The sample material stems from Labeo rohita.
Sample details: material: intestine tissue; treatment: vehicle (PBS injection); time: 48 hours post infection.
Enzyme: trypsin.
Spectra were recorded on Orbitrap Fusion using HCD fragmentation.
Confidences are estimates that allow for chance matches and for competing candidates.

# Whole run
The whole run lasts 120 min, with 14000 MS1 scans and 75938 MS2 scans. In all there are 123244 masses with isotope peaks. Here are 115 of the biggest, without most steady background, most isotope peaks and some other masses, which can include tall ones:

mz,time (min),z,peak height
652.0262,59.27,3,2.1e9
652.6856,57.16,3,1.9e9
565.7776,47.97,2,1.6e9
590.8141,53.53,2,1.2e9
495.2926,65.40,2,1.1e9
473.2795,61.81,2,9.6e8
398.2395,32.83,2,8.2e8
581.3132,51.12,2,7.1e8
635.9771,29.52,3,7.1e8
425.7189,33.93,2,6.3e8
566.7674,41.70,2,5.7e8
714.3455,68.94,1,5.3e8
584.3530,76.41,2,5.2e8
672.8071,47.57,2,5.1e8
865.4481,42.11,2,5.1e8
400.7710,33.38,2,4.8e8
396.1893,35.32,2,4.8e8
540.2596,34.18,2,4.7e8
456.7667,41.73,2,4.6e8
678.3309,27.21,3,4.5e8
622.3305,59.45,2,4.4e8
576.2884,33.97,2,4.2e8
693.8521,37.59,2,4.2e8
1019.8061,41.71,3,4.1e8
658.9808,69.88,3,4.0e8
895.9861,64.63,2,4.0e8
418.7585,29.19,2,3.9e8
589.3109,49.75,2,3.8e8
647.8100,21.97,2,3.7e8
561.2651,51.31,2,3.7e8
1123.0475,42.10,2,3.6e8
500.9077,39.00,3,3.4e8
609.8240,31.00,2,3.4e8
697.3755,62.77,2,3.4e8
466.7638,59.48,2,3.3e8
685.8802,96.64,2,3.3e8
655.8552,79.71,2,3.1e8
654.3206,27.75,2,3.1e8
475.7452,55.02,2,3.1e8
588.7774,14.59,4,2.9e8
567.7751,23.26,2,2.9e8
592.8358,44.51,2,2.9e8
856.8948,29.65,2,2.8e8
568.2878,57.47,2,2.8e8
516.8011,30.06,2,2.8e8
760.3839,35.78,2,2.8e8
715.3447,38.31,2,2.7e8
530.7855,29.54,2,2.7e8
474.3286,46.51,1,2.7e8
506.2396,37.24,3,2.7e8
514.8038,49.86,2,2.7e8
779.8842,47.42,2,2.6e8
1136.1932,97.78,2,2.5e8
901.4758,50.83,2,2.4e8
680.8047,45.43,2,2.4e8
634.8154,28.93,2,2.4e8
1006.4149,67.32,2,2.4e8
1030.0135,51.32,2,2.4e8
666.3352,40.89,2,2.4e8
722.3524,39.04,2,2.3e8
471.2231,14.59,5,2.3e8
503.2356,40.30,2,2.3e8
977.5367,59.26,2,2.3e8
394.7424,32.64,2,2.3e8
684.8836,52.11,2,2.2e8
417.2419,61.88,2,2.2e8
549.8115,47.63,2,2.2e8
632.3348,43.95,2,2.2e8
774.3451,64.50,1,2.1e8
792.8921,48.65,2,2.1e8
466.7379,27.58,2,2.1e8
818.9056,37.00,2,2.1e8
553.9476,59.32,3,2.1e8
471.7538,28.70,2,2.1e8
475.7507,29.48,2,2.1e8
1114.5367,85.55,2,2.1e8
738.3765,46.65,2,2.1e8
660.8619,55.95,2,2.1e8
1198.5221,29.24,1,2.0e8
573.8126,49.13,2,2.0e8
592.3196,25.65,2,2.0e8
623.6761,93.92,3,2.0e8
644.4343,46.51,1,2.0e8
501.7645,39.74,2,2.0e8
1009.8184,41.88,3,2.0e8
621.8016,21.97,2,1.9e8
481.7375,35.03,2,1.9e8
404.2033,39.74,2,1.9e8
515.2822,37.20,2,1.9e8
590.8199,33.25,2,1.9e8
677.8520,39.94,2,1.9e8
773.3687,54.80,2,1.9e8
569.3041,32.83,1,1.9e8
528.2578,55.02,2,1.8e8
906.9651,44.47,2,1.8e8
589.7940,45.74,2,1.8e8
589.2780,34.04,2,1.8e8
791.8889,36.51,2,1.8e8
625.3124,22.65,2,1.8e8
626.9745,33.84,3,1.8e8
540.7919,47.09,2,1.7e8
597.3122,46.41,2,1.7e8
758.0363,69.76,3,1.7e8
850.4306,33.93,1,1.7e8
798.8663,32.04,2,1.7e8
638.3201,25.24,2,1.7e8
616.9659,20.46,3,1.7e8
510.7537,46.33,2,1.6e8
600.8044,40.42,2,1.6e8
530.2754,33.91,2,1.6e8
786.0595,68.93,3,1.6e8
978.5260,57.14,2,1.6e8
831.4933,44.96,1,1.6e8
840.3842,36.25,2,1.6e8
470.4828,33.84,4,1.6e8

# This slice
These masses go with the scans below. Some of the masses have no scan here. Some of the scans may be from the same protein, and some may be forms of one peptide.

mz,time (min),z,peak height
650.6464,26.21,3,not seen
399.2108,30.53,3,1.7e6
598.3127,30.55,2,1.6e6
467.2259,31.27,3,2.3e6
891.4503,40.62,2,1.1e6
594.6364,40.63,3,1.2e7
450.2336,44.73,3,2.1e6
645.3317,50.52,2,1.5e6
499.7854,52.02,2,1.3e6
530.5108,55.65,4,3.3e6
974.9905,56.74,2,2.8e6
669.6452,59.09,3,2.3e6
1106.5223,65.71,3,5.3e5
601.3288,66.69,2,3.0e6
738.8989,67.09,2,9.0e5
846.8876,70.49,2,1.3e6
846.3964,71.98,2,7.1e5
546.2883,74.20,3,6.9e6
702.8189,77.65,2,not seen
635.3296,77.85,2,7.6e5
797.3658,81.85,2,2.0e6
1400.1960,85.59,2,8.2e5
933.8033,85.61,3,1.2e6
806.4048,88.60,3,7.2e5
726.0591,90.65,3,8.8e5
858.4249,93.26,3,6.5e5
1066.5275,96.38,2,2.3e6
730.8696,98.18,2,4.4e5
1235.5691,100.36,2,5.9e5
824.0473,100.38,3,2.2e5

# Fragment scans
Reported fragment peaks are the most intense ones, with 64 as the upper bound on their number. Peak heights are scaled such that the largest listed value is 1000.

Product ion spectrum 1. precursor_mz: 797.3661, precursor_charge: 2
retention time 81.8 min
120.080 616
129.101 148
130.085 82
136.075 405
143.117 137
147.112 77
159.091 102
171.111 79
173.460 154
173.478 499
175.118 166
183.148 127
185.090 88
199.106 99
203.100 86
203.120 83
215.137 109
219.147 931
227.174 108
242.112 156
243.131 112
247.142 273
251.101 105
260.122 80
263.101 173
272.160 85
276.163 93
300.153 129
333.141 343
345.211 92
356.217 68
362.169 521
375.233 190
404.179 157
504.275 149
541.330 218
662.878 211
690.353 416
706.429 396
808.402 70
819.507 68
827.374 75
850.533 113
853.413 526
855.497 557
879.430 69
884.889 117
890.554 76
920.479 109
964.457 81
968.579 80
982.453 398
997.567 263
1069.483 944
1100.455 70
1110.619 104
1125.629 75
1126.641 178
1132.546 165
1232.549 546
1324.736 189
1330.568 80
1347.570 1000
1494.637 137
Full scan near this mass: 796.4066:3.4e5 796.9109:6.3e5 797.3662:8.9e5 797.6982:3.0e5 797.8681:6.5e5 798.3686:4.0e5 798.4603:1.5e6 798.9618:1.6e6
Peptide: VFDYSEYWEVTR
Match probability: 99%
Next best: none found
From: Pyruvate carboxylase, mitochondrial (ROHU_020555, A0A498N5N1)
Peak labels:
1347.570 → y_10
1069.483 → y_8
219.147 → a_2
120.080 → imm. F
1232.549 → y_9
853.413 → y_6
362.169 → b_3
690.353 → y_5
136.075 → imm. Y
982.453 → y_7
247.142 → b_2
375.233 → y_3
263.101 → int FD
175.118 → y_1
504.275 → y_4
1494.637 → y_11
251.101 → int YS
159.091 → imm. W
276.163 → y_2
964.457 → y_7-H2O

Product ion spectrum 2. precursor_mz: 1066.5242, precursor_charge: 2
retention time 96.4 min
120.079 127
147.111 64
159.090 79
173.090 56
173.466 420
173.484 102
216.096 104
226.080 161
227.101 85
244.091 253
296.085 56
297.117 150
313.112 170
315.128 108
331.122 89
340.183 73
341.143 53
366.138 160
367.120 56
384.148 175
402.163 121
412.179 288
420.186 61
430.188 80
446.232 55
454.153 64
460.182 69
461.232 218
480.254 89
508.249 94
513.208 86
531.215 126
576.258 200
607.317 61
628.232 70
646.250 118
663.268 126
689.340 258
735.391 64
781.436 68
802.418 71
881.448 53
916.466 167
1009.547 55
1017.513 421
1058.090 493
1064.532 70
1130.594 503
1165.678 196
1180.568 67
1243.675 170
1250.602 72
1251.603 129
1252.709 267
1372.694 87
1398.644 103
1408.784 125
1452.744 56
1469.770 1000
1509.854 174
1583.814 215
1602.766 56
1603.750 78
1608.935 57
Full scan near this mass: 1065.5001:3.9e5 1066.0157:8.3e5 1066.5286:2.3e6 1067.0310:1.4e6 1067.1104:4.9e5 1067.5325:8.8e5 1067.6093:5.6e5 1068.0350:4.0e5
Peptide: ENASFNPEILTNILDGGAEK
Match probability: 90%
Next best: none found
From: Acyl-coenzyme A oxidase (H4Q32_011987, A0ABQ8MKT5)
Peak labels:
1469.770 → y_14
1130.594 → y_11
1017.513 → y_10
689.340 → y_7
244.091 → b_2
461.232 → y_5
1583.814 → y_15
576.258 → y_6
384.148 → b_4-H2O
1243.675 → y_12
916.466 → y_9
226.080 → b_2-H2O
297.117 → b_3-H2O
120.079 → imm. F
663.268 → b_6
531.215 → b_5-H2O
402.163 → b_4
315.128 → b_3
216.096 → a_2
227.101 → int PE
340.183 → int PEI
802.418 → y_8
147.111 → y_1
735.391 → y_14^2
420.186 → int NASF
1452.744 → y_14-NH3
341.143 → int NPE

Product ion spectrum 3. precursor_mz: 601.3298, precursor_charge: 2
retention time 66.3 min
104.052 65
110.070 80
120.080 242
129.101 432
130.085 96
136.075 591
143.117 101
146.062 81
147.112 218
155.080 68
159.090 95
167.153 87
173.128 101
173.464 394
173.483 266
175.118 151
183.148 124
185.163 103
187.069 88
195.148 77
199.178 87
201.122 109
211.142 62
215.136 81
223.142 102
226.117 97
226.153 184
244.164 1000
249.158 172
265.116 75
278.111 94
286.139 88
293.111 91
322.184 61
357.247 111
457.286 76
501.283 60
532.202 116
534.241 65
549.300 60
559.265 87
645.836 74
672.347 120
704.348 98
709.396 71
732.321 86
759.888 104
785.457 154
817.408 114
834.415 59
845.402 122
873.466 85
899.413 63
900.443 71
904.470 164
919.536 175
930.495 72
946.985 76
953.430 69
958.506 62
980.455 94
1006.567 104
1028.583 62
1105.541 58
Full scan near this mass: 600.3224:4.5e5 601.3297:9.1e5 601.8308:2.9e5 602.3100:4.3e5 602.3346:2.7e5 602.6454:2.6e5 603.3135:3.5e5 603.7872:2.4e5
Peptide: (ac)-MDKDSLILPK
Match probability: 95%
Next best: none found
From: Uroporphyrinogen decarboxylase (ROHU_033222, A0A498LJC4)
Peak labels:
244.164 → y_2
129.101 → y_1-H2O
147.112 → y_1
226.153 → y_2-H2O
845.402 → b_7
532.202 → b_4
817.408 → a_7
357.247 → y_3
130.085 → y_1-NH3
732.321 → b_6
146.062 → a_1
457.286 → y_8^2
104.052 → imm. M
1028.583 → y_9

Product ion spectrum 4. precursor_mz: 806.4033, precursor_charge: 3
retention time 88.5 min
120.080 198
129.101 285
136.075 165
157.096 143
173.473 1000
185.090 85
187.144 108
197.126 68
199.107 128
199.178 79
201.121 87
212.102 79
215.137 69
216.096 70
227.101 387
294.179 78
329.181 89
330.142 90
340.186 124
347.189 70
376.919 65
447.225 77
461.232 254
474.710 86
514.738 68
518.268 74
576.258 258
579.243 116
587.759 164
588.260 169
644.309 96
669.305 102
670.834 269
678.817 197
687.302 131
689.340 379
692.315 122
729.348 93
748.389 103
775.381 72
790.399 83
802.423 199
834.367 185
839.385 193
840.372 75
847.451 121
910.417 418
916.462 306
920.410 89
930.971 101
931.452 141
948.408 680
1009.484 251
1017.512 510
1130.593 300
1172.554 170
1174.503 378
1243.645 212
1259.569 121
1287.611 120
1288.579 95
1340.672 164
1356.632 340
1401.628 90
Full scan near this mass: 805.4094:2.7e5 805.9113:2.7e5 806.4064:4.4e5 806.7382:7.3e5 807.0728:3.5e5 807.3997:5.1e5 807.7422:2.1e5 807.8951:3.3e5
Relative to scan 2, the neutral mass is about 285.15 Da heavier. Shared peaks include that scan's y_5, y_6, y_7, y_8, y_9, y_10 and y_11. Moved by the same mass: that scan's b_4 to 687.302 (b_6 here), b_6 to 948.408 (b_8 here).
Peptide: ERENASFNPEILTNILDGGAEK
Match probability: 99%
Next best: none found
From: Acyl-coenzyme A oxidase (H4Q32_011987, A0ABQ8MKT5)
Peak labels:
948.408 → b_8
1017.512 → y_10
689.340 → y_7
1174.503 → b_10
916.462 → y_9
1130.593 → y_11
129.101 → y_1-H2O
576.258 → y_6
461.232 → y_5
802.423 → y_8
120.080 → imm. F
834.367 → b_7
588.260 → b_10^2 iso1
587.759 → b_10^2
687.302 → b_6
340.186 → int PEI
579.243 → b_10-NH3^2
920.410 → a_8
329.181 → y_3-H2O
474.710 → b_8^2
347.189 → y_3

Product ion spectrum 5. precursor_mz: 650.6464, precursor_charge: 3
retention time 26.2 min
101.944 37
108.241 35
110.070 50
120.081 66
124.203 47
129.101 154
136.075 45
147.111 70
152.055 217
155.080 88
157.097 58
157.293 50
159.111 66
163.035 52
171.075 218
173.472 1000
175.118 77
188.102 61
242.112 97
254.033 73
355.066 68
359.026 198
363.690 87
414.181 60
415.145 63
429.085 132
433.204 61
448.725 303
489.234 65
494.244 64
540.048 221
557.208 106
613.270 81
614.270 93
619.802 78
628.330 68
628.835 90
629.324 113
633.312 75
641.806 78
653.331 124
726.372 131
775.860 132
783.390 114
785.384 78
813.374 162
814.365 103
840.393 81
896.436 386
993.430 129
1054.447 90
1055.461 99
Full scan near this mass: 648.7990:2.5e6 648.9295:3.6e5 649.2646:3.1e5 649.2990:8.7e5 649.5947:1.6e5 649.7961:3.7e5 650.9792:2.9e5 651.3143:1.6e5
Peptide: no peptide assigned

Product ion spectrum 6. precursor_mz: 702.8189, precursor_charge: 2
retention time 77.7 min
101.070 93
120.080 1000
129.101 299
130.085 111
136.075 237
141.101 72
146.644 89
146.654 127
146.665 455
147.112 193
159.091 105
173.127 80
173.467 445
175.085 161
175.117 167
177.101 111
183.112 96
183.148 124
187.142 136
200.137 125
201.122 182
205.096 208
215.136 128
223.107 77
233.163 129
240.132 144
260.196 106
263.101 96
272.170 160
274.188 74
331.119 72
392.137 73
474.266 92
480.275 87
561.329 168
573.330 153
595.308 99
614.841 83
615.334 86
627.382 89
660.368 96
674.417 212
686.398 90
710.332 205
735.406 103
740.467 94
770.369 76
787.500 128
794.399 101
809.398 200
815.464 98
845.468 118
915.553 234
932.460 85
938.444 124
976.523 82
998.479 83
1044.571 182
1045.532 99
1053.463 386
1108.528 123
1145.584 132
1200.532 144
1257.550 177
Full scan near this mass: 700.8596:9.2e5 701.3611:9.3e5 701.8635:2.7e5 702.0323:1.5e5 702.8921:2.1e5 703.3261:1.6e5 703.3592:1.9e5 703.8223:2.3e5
Peptide: FGFDEVDN(deam)GYLK
Match probability: 99%
Next best: none found
From: Acyl-coenzyme A oxidase (H4Q32_011987, A0ABQ8MKT5)
Peak labels:
120.080 → imm. F
1053.463 → y_9
129.101 → y_1-H2O
136.075 → imm. Y
205.096 → b_2
710.332 → y_6
809.398 → y_7
147.112 → y_1
1257.550 → y_11
1200.532 → y_10
938.444 → y_8
130.085 → y_1-NH3
177.101 → a_2
260.196 → y_2
595.308 → y_5
480.275 → y_4

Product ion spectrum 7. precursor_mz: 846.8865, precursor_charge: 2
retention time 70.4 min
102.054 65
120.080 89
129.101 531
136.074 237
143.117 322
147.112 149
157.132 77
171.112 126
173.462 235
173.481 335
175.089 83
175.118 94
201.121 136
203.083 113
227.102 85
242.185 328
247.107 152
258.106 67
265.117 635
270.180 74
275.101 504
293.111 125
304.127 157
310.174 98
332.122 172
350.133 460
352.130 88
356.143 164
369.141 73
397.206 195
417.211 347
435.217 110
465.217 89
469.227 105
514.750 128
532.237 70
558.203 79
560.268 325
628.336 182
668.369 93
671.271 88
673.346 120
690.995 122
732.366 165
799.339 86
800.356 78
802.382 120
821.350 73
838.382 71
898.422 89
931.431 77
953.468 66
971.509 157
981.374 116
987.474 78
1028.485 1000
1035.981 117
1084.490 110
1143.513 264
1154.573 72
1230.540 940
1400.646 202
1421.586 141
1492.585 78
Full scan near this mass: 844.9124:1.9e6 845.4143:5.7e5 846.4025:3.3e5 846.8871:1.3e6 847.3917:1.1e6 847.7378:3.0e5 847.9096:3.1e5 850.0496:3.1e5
Peptide: EYGISDPEEIYSYK
Match probability: 99%
Next best: none found
From: Acyl-coenzyme A oxidase (H4Q32_011987, A0ABQ8MKT5)
Peak labels:
1028.485 → y_8
1230.540 → y_10
265.117 → a_2
129.101 → y_1-H2O
275.101 → b_2-H2O
350.133 → b_3
560.268 → y_4
143.117 → int GI-CO
1143.513 → y_9
136.074 → imm. Y
1400.646 → y_12
397.206 → y_3
332.122 → b_3-H2O
356.143 → int PEE
147.112 → y_1
201.121 → int IS
514.750 → y_8^2
171.112 → int GI
293.111 → b_2
802.382 → y_6
673.346 → y_5
469.227 → int PEEI
310.174 → y_2
227.102 → int PE
931.431 → y_7
532.237 → b_5-H2O
102.054 → a_1

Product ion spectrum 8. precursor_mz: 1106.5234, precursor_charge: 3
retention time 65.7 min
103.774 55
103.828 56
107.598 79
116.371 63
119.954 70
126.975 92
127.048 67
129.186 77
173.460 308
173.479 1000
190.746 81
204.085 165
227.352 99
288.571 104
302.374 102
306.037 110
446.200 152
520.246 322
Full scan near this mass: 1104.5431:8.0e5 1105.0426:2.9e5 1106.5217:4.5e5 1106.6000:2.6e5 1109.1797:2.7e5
Peptide: unassigned

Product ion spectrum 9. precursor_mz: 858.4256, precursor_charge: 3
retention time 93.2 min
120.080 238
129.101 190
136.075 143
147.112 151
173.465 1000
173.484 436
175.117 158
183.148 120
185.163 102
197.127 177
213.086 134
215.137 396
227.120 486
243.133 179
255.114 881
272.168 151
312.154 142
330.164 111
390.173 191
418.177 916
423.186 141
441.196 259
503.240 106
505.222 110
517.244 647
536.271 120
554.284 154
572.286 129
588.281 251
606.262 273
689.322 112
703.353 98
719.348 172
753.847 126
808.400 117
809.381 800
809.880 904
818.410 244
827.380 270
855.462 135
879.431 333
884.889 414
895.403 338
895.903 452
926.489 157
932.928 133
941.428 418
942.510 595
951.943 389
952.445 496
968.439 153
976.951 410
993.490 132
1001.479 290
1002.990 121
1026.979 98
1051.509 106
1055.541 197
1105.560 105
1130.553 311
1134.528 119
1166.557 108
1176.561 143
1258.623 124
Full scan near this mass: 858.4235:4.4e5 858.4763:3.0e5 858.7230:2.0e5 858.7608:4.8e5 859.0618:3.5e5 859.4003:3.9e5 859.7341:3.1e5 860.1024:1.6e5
Peptide: EIESLVIGDPDFQHEDLNFLSR
Match probability: 90%
Next best: none found
From: Acyl-coenzyme A oxidase (H4Q32_011987, A0ABQ8MKT5)
Peak labels:
809.880 → y_13^2 iso1
809.381 → y_13^2
952.445 → y_16^2 iso1
895.903 → y_15^2 iso1
215.137 → a_2
951.943 → y_16^2
895.403 → y_15^2
1130.553 → y_9
1001.479 → y_17^2
441.196 → b_4-H2O
120.080 → imm. F
243.133 → b_2
175.117 → y_1
554.284 → b_5-H2O
312.154 → int IES-H2O
993.490 → y_8
572.286 → b_5
1258.623 → y_10
330.164 → int IES

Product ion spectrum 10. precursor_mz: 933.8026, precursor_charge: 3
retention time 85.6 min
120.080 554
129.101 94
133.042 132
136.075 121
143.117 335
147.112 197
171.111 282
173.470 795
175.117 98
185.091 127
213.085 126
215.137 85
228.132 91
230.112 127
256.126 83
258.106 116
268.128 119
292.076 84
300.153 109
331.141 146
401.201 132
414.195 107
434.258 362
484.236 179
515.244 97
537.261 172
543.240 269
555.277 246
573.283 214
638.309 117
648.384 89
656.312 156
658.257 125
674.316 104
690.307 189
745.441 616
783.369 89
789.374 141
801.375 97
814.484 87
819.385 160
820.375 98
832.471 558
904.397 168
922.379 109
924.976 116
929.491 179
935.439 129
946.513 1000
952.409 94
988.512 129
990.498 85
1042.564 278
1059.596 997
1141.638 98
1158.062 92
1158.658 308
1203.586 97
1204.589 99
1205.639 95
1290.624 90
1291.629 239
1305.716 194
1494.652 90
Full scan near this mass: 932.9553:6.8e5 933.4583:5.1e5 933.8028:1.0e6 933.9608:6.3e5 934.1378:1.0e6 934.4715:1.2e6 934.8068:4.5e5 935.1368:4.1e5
Peptide: GLETTATYDPSTQEFVLNSPTISSIK
Match probability: 99%
Next best: none found
From: Acyl-coenzyme A oxidase (H4Q32_011987, A0ABQ8MKT5)
Peak labels:
946.513 → y_9
1059.596 → y_10
745.441 → y_7
832.471 → y_8
120.080 → imm. F
434.258 → y_4
143.117 → a_2
1158.658 → y_11
171.111 → b_2
1042.564 → y_10-NH3
543.240 → int PSTQE
555.277 → b_6-H2O
573.283 → b_6
147.112 → y_1
690.307 → int PSTQEF
484.236 → b_5-H2O
929.491 → y_9-NH3
819.385 → b_8-H2O
401.201 → b_4
230.112 → int TQ
185.091 → int PS
213.085 → int DP
136.075 → imm. Y
258.106 → int QE
300.153 → b_3
414.195 → int PSTQ
1141.638 → y_11-NH3
129.101 → y_1-H2O
228.132 → int LN
1494.652 → b_14
648.384 → y_6
215.137 → int TI

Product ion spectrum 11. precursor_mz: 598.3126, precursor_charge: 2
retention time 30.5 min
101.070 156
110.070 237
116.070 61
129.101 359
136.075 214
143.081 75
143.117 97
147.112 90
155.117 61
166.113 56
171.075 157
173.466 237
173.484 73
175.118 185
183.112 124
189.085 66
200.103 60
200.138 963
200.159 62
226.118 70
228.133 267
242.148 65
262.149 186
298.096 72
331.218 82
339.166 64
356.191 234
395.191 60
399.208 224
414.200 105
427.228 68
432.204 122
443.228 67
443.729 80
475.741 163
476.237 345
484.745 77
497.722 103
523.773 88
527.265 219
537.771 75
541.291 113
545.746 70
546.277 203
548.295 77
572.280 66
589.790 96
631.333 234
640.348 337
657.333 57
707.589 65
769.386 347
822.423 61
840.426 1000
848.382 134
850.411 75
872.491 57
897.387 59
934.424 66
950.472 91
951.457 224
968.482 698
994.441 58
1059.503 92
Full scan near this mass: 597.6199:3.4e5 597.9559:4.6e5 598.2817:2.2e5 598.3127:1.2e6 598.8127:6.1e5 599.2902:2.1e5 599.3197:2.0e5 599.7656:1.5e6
Peptide: NLQAELQHSR
Match probability: 99%
Next best: none found
From: Acyl-coenzyme A oxidase (H4Q32_011987, A0ABQ8MKT5)
Peak labels:
840.426 → y_7
200.138 → a_2
968.482 → y_8
769.386 → y_6
476.237 → y_8-NH3^2
640.348 → y_5
228.133 → b_2
110.070 → imm. H
356.191 → b_3
399.208 → y_3
951.457 → y_8-NH3
527.265 → y_4
262.149 → y_2
175.118 → y_1
475.741 → y_8-H2O^2
101.070 → imm. Q
541.291 → y_9^2
589.790 → p-NH3^2
950.472 → y_8-H2O
484.745 → y_8^2
427.228 → b_4
242.148 → int LQ
339.166 → b_3-NH3
822.423 → y_7-H2O
200.103 → int QA

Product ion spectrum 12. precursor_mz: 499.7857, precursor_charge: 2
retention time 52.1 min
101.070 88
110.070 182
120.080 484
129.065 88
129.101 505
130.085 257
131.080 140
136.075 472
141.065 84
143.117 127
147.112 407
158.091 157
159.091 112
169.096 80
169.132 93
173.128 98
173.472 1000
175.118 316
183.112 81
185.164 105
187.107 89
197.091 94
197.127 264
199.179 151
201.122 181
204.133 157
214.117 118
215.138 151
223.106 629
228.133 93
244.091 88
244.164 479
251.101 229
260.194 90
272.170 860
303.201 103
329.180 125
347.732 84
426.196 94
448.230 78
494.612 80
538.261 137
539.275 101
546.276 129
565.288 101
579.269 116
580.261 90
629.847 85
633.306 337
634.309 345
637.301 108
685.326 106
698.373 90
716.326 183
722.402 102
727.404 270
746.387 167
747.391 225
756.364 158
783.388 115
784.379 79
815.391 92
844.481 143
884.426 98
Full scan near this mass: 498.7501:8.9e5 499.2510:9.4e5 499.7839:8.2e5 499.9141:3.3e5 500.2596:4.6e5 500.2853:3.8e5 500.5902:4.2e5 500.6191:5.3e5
Peptide: unknown

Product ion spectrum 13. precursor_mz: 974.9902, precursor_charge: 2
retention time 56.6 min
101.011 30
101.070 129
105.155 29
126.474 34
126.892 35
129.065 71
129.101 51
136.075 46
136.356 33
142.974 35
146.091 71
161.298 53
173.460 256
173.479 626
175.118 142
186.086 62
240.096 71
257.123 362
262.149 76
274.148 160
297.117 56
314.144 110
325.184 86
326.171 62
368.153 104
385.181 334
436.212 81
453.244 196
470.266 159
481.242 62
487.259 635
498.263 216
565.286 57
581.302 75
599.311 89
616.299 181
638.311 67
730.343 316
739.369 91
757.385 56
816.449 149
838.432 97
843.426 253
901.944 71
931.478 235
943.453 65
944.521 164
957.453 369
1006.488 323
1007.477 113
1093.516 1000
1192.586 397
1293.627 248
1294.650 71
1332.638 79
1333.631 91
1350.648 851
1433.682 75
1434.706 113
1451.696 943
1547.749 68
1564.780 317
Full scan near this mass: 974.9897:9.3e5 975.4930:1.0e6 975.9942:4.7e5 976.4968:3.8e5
Peptide: AGQQLTGTVSYLNEPQSR
Match probability: 99%
Next best: none found
From: Acyl-coenzyme A oxidase (H4Q32_011987, A0ABQ8MKT5)
Peak labels:
1093.516 → y_9
1451.696 → y_13
1350.648 → y_12
487.259 → y_4
1192.586 → y_10
257.123 → b_3
385.181 → b_4
1006.488 → y_8
1564.780 → y_14
730.343 → y_6
843.426 → y_7
1293.627 → y_11
498.263 → b_5
616.299 → y_5
470.266 → a_5
175.118 → y_1
101.070 → a_2
314.144 → int GQQ
368.153 → b_4-NH3
838.432 → b_9-H2O
1333.631 → y_12-NH3
739.369 → b_8-H2O
599.311 → b_6
1332.638 → y_12-H2O
262.149 → y_2
581.302 → b_6-H2O
1433.682 → y_13-H2O
240.096 → b_3-NH3
129.065 → b_2
901.944 → y_16-H2O^2
1547.749 → y_14-NH3
638.311 → y_11-H2O^2
186.086 → int GQ
481.242 → b_5-NH3
757.385 → b_8
136.075 → imm. Y

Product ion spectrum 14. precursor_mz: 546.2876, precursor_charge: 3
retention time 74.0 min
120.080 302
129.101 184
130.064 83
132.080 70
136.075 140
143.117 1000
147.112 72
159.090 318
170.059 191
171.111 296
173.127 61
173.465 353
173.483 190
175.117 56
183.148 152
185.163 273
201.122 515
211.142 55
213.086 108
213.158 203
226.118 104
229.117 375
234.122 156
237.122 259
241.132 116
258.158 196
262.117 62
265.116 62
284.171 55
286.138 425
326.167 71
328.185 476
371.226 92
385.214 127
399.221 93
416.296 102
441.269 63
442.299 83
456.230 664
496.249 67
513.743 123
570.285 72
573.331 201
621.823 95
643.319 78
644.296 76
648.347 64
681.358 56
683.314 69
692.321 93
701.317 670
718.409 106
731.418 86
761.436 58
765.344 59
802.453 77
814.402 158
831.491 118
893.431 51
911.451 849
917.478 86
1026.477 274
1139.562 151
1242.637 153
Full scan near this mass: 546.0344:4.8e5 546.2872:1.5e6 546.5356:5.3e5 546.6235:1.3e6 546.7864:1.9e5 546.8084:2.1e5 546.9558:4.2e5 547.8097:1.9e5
Peptide: (cam)-LDIVLDPLGGSDTHK
Match probability: 80%
Next best: none found
From: Synaptic vesicle membrane VAT-1-like protein (H4Q32_010289, A0ABQ8MUB4), if the peptide is right
Peak labels:
143.117 → a_1
911.451 → y_9
701.317 → y_7
456.230 → y_9^2
201.122 → int DI-CO
328.185 → int DIV
286.138 → b_2
229.117 → int DI
171.111 → b_1
1026.477 → y_10
185.163 → int IV-CO
213.158 → int IV
129.101 → y_1-H2O
814.402 → y_8
183.148 → int PL-CO
1139.562 → y_11
385.214 → y_3
513.743 → y_10^2
213.086 → int DP
399.221 → b_3
371.226 → a_3
644.296 → y_6
570.285 → y_11^2
147.112 → y_1
326.167 → int LDP
441.269 → int DIVL
284.171 → y_2
211.142 → int PL

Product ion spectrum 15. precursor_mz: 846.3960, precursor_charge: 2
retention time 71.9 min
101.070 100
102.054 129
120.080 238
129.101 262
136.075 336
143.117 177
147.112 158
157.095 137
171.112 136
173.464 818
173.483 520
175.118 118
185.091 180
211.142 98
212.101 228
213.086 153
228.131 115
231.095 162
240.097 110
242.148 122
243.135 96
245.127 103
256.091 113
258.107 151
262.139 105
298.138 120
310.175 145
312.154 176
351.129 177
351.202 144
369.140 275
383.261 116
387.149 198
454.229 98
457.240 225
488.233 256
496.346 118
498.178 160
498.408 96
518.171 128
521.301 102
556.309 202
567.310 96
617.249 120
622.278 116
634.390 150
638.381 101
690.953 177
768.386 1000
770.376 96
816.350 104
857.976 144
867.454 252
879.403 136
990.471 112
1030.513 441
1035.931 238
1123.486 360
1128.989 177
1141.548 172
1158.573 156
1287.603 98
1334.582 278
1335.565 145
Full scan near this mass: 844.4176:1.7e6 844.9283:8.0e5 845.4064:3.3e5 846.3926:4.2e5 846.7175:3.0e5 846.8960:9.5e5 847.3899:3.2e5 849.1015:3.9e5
Peptide: ESSTEQYVPDVFYK
Match probability: 99%
Next best: none found
From: Nuclear protein localization protein 4 homolog (ROHU_030956, A0A498LR06)
Peak labels:
768.386 → y_6
1030.513 → y_8
136.075 → imm. Y
129.101 → y_1-H2O
867.454 → y_7
120.080 → imm. F
457.240 → y_3
556.309 → y_4
387.149 → b_4-H2O
312.154 → int VPD
1141.548 → y_9-NH3
147.112 → y_1
1158.573 → y_9
310.175 → y_2
102.054 → a_1
622.278 → int PDVFY
101.070 → imm. Q

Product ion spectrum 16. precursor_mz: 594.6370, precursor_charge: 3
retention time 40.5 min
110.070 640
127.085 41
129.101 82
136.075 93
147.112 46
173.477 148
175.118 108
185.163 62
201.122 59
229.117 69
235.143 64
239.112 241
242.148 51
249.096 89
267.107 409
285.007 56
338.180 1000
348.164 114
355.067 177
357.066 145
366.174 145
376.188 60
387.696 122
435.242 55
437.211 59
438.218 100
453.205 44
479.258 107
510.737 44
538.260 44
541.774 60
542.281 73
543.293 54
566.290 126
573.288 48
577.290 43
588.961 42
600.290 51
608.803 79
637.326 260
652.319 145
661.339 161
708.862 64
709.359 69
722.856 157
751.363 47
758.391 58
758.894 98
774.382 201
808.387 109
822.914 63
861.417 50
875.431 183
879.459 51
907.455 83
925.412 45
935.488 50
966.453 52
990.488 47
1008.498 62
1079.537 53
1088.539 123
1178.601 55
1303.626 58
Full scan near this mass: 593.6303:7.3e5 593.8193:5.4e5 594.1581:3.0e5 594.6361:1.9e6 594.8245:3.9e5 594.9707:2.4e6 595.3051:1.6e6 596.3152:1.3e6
Peptide: HEVISQGGVTHAIDYR
Match probability: 99%
Next best: none found
From: Synaptic vesicle membrane VAT-1-like protein (H4Q32_010289, A0ABQ8MUB4)
Peak labels:
338.180 → y_2
110.070 → imm. H
267.107 → b_2
637.326 → y_5
239.112 → a_2
774.382 → y_6
875.431 → y_7
722.856 → b_14^2
652.319 → y_12^2
366.174 → b_3
566.290 → b_5
1088.539 → y_10
387.696 → y_6^2
348.164 → b_3-H2O
808.387 → b_8
175.118 → y_1
479.258 → b_4
438.218 → y_7^2
758.894 → y_14^2 iso1
136.075 → imm. Y
249.096 → b_2-H2O
907.455 → b_9
608.803 → b_12^2
709.359 → y_13^2 iso1
229.117 → int EV
708.862 → y_13^2
822.914 → y_15^2
1008.498 → b_10
376.188 → b_7^2
437.211 → int HAID
201.122 → int IS
1303.626 → y_12
758.391 → y_14^2
600.290 → b_12-NH3^2
879.459 → a_9
573.288 → b_11^2
751.363 → b_7
990.488 → b_10-H2O
453.205 → y_3
588.961 → p-NH3^3

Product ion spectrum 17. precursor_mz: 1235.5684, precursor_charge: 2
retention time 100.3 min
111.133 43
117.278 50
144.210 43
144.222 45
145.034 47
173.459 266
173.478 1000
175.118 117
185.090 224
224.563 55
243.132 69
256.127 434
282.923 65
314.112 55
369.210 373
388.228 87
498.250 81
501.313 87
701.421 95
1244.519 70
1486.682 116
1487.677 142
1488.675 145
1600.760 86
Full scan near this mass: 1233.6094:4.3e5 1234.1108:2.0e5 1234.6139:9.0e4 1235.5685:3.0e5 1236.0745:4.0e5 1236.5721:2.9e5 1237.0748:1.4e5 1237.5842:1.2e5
Peptide: (ac)-AAALEEDEIDNDDYYSLLNVR
Match probability: 90%
Next best: none found
From: DnaJ homolog subfamily C member 11 (ROHU_034675, A0A498L4D0)
Peak labels:
256.127 → b_3
369.210 → b_4
185.090 → b_2
1488.675 → y_12 iso2
1487.677 → y_12 iso1
175.118 → y_1
1486.682 → y_12
701.421 → y_6
501.313 → y_4
388.228 → y_3
498.250 → b_5
243.132 → int LE

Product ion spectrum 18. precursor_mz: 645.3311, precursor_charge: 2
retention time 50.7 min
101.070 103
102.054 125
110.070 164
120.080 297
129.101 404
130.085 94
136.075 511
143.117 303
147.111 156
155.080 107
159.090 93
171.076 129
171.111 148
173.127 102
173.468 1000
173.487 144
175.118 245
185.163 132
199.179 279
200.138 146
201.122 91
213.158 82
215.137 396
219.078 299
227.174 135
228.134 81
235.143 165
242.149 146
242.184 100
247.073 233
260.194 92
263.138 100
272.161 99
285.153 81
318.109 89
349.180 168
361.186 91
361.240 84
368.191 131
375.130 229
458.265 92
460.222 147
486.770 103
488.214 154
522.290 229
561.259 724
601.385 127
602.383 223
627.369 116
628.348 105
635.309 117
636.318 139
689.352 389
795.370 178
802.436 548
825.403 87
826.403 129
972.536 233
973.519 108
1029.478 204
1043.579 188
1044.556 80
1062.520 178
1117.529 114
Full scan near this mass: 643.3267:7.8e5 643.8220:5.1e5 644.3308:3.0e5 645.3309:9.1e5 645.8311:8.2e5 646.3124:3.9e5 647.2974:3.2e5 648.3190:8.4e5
Peptide: DMAGLLKPDSSR
Match probability: 99%
Next best: none found
From: Pyruvate carboxylase, mitochondrial (ROHU_020555, A0A498N5N1)
Peak labels:
561.259 → y_5
802.436 → y_7
689.352 → y_6
219.078 → a_2
175.118 → y_1
247.073 → b_2
972.536 → y_9
375.130 → b_4
522.290 → y_10^2
1043.579 → y_10
349.180 → y_3
488.214 → b_5
460.222 → a_5
242.149 → int AGL
636.318 → p-H2O^2
486.770 → y_9^2
458.265 → y_8^2
318.109 → b_3

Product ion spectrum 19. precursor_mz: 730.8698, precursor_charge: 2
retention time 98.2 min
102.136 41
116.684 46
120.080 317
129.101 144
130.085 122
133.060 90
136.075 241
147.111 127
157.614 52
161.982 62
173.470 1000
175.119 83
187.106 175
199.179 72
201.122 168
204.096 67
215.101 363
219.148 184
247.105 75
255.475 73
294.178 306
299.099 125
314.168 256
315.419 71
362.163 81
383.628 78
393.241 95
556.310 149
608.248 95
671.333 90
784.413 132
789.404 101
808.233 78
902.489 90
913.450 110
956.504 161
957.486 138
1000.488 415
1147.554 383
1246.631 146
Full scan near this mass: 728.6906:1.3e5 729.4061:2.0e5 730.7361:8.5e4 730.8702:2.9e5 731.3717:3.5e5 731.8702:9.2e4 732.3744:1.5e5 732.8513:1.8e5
Peptide: VDVFSELDYVFK
Match probability: 99%
Next best: none found
From: Uroporphyrinogen decarboxylase (ROHU_033222, A0A498LJC4)
Peak labels:
1000.488 → y_8
1147.554 → y_9
215.101 → b_2
120.080 → imm. F
294.178 → y_2
314.168 → b_3
136.075 → imm. Y
187.106 → a_2
556.310 → y_4
1246.631 → y_10
129.101 → y_1-H2O
784.413 → y_6
147.111 → y_1
130.085 → y_1-NH3
913.450 → y_7
393.241 → y_3
671.333 → y_5

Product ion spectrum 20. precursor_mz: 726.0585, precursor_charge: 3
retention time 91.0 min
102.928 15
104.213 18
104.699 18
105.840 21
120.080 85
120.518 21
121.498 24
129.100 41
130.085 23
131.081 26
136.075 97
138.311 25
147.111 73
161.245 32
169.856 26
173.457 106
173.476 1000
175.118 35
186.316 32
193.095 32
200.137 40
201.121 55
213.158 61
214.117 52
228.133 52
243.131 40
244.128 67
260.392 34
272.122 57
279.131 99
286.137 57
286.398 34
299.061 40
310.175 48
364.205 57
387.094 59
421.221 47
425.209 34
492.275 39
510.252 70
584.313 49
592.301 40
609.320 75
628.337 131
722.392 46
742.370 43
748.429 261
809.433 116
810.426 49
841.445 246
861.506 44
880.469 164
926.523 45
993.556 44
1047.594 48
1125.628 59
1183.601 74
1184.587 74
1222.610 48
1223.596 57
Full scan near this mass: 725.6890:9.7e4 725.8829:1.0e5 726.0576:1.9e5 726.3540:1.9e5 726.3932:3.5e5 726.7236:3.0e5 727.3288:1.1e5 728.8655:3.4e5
Peptide: SSRPTVVNINDLASLVEAYK
Match probability: 99%
Next best: none found
From: Acyl-coenzyme A oxidase (H4Q32_011987, A0ABQ8MKT5)
Peak labels:
841.445 → b_8
880.469 → y_8
628.337 → b_6
809.433 → y_7
136.075 → imm. Y
609.320 → y_5
1183.601 → b_11
147.111 → y_1
510.252 → y_4
364.205 → b_7^2
1222.610 → y_11
310.175 → y_2
421.221 → b_8^2
993.556 → y_9
129.100 → y_1-H2O
592.301 → b_11^2
130.085 → y_1-NH3

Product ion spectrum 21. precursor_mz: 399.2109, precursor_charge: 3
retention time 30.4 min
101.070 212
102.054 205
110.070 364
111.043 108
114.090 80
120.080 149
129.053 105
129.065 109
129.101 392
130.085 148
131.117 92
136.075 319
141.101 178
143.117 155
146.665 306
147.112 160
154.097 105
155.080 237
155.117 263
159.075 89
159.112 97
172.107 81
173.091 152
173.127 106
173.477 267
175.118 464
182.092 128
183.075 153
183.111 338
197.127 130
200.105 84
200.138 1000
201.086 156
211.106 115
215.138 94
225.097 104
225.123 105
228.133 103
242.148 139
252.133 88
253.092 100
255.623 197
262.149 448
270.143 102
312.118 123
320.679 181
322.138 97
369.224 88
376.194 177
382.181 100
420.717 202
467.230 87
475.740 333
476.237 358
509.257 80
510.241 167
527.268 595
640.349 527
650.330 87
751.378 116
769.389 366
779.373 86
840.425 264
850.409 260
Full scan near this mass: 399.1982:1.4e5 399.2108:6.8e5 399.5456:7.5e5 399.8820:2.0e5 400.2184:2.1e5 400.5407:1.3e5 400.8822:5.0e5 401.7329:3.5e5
Same neutral mass as scan 11, at another charge and at about the same time. Recurring here: that scan's b_2, y_1, y_2, y_4, y_5, y_6 and y_7.
Peptide: NLQAELQHSR
Match probability: 99%
Next best: none found
From: Acyl-coenzyme A oxidase (H4Q32_011987, A0ABQ8MKT5)
Peak labels:
200.138 → a_2
527.268 → y_4
640.349 → y_5
175.118 → y_1
262.149 → y_2
769.389 → y_6
110.070 → imm. H
476.237 → y_8-NH3^2
475.740 → y_8-H2O^2
840.425 → y_7
101.070 → imm. Q
102.054 → imm. E
420.717 → y_7^2
255.623 → y_4-NH3^2
320.679 → y_5^2
376.194 → y_6-H2O^2
510.241 → y_4-NH3
201.086 → int AE
183.075 → int AE-H2O
173.091 → int AE-CO
242.148 → int LQ
751.378 → y_6-H2O
211.106 → b_2-NH3
225.097 → int HS
228.133 → b_2
382.181 → y_3-NH3
200.105 → y_3^2
509.257 → y_4-H2O

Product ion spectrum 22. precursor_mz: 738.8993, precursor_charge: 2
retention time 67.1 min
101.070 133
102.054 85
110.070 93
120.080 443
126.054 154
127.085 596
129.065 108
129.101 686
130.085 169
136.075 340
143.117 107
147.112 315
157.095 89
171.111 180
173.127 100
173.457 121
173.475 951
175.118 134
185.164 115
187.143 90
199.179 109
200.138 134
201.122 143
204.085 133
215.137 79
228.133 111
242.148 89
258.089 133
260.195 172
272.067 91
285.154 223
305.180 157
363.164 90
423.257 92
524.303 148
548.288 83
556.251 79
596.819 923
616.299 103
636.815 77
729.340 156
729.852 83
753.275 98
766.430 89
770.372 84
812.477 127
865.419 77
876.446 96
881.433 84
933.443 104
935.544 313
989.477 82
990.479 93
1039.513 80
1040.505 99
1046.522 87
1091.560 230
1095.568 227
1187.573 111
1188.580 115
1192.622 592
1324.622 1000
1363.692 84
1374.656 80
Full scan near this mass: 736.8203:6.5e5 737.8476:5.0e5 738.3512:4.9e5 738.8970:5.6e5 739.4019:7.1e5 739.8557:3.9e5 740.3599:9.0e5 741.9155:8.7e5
Peptide: IGNPC(cam)GLQITYLK
Match probability: 99%
Next best: none found
From: Arf-GAP with dual PH domain-containing 1 isoform X2 (ROHU_032633, A0A498LFF2)
Peak labels:
596.819 → y_10^2
129.101 → y_1-H2O
1192.622 → y_10
136.075 → imm. Y
147.112 → y_1
935.544 → y_8
1095.568 → y_9
285.154 → b_3
171.111 → b_2
260.195 → y_2
130.085 → y_1-NH3
524.303 → y_4
101.070 → imm. Q
143.117 → a_2
423.257 → y_3
1363.692 → y_12
548.288 → y_9^2
556.251 → int PC(cam)GLQ

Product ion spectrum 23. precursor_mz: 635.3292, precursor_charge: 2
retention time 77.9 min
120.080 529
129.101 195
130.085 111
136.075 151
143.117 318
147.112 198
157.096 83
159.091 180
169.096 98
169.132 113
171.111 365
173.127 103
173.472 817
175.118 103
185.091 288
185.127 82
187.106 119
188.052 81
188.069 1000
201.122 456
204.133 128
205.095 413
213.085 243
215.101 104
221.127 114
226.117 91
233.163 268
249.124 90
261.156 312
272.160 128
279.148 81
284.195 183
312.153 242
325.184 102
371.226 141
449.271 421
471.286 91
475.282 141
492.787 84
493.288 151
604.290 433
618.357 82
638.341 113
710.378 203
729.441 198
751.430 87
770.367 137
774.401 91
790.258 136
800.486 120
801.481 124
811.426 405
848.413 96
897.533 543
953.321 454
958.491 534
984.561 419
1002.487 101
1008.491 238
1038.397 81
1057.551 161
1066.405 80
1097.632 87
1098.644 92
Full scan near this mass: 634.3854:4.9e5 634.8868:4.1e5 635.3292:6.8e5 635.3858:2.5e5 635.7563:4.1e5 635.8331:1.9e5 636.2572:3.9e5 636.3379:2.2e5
Peptide: DPVFTFSSTLR
Match probability: 98%
Next best: none found
From: Nuclear protein localization protein 4 homolog (ROHU_030956, A0A498LR06)
Peak labels:
958.491 → y_8
120.080 → imm. F
811.426 → y_7
185.091 → a_2
213.085 → b_2
312.153 → b_3
710.378 → y_6
1057.551 → y_9
175.118 → y_1

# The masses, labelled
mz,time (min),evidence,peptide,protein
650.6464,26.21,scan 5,unassigned,-
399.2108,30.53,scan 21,NLQAELQHSR,Acyl-coenzyme A oxidase (A0ABQ8MKT5)
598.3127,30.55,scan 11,NLQAELQHSR,Acyl-coenzyme A oxidase (A0ABQ8MKT5)
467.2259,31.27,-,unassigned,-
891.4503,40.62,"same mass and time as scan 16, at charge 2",HEVISQGGVTHAIDYR,Synaptic vesicle membrane VAT-1-like protein (A0ABQ8MUB4)
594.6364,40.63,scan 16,HEVISQGGVTHAIDYR,Synaptic vesicle membrane VAT-1-like protein (A0ABQ8MUB4)
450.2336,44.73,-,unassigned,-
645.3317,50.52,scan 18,DMAGLLKPDSSR,"Pyruvate carboxylase, mitochondrial (A0A498N5N1)"
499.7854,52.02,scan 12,unassigned,-
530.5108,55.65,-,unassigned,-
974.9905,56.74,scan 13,AGQQLTGTVSYLNEPQSR,Acyl-coenzyme A oxidase (A0ABQ8MKT5)
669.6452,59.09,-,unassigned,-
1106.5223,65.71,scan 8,unassigned,-
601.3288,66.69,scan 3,(ac)-MDKDSLILPK,Uroporphyrinogen decarboxylase (A0A498LJC4)
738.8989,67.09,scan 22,IGNPC(cam)GLQITYLK,Arf-GAP with dual PH domain-containing 1 isoform X2 (A0A498LFF2)
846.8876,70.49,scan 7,EYGISDPEEIYSYK,Acyl-coenzyme A oxidase (A0ABQ8MKT5)
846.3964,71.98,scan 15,ESSTEQYVPDVFYK,Nuclear protein localization protein 4 homolog (A0A498LR06)
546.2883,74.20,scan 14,(cam)-LDIVLDPLGGSDTHK (uncertain),"Synaptic vesicle membrane VAT-1-like protein (A0ABQ8MUB4), if the peptide is right"
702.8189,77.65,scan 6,FGFDEVDN(deam)GYLK,Acyl-coenzyme A oxidase (A0ABQ8MKT5)
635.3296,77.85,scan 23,DPVFTFSSTLR,Nuclear protein localization protein 4 homolog (A0A498LR06)
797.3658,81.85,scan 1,VFDYSEYWEVTR,"Pyruvate carboxylase, mitochondrial (A0A498N5N1)"
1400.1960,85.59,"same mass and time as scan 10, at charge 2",GLETTATYDPSTQEFVLNSPTISSIK,Acyl-coenzyme A oxidase (A0ABQ8MKT5)
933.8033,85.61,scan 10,GLETTATYDPSTQEFVLNSPTISSIK,Acyl-coenzyme A oxidase (A0ABQ8MKT5)
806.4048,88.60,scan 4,ERENASFNPEILTNILDGGAEK,Acyl-coenzyme A oxidase (A0ABQ8MKT5)
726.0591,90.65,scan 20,SSRPTVVNINDLASLVEAYK,Acyl-coenzyme A oxidase (A0ABQ8MKT5)
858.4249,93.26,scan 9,EIESLVIGDPDFQHEDLNFLSR,Acyl-coenzyme A oxidase (A0ABQ8MKT5)
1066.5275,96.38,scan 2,ENASFNPEILTNILDGGAEK,Acyl-coenzyme A oxidase (A0ABQ8MKT5)
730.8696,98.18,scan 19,VDVFSELDYVFK,Uroporphyrinogen decarboxylase (A0A498LJC4)
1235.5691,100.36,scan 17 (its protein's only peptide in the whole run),(ac)-AAALEEDEIDNDDYYSLLNVR,DnaJ homolog subfamily C member 11 (A0A498L4D0) (rests on one peptide)
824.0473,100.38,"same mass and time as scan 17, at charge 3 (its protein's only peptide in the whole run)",(ac)-AAALEEDEIDNDDYYSLLNVR,DnaJ homolog subfamily C member 11 (A0A498L4D0) (rests on one peptide)

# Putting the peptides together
- Scans 1 and 18: 2 peptides of Pyruvate carboxylase, mitochondrial (ROHU_020555, A0A498N5N1). These scans cover residues 293-304 and 382-393 of its 722 residues.
- Scans 2, 4, 6, 7, 9, 10, 11, 13, 20 and 21: 9 peptides of Acyl-coenzyme A oxidase (H4Q32_011987, A0ABQ8MKT5). These scans cover residues 8-29, 35-56, 76-89, 214-239, 293-304, 443-460, 467-486 and 499-508 of its 654 residues.
- Scans 3 and 19: 2 peptides of Uroporphyrinogen decarboxylase (ROHU_033222, A0A498LJC4). These scans cover residues 1-10 and 126-137 of its 369 residues.
- Scans 15 and 23: 2 peptides of Nuclear protein localization protein 4 homolog (ROHU_030956, A0A498LR06). These scans cover residues 479-492 and 524-534 of its 673 residues.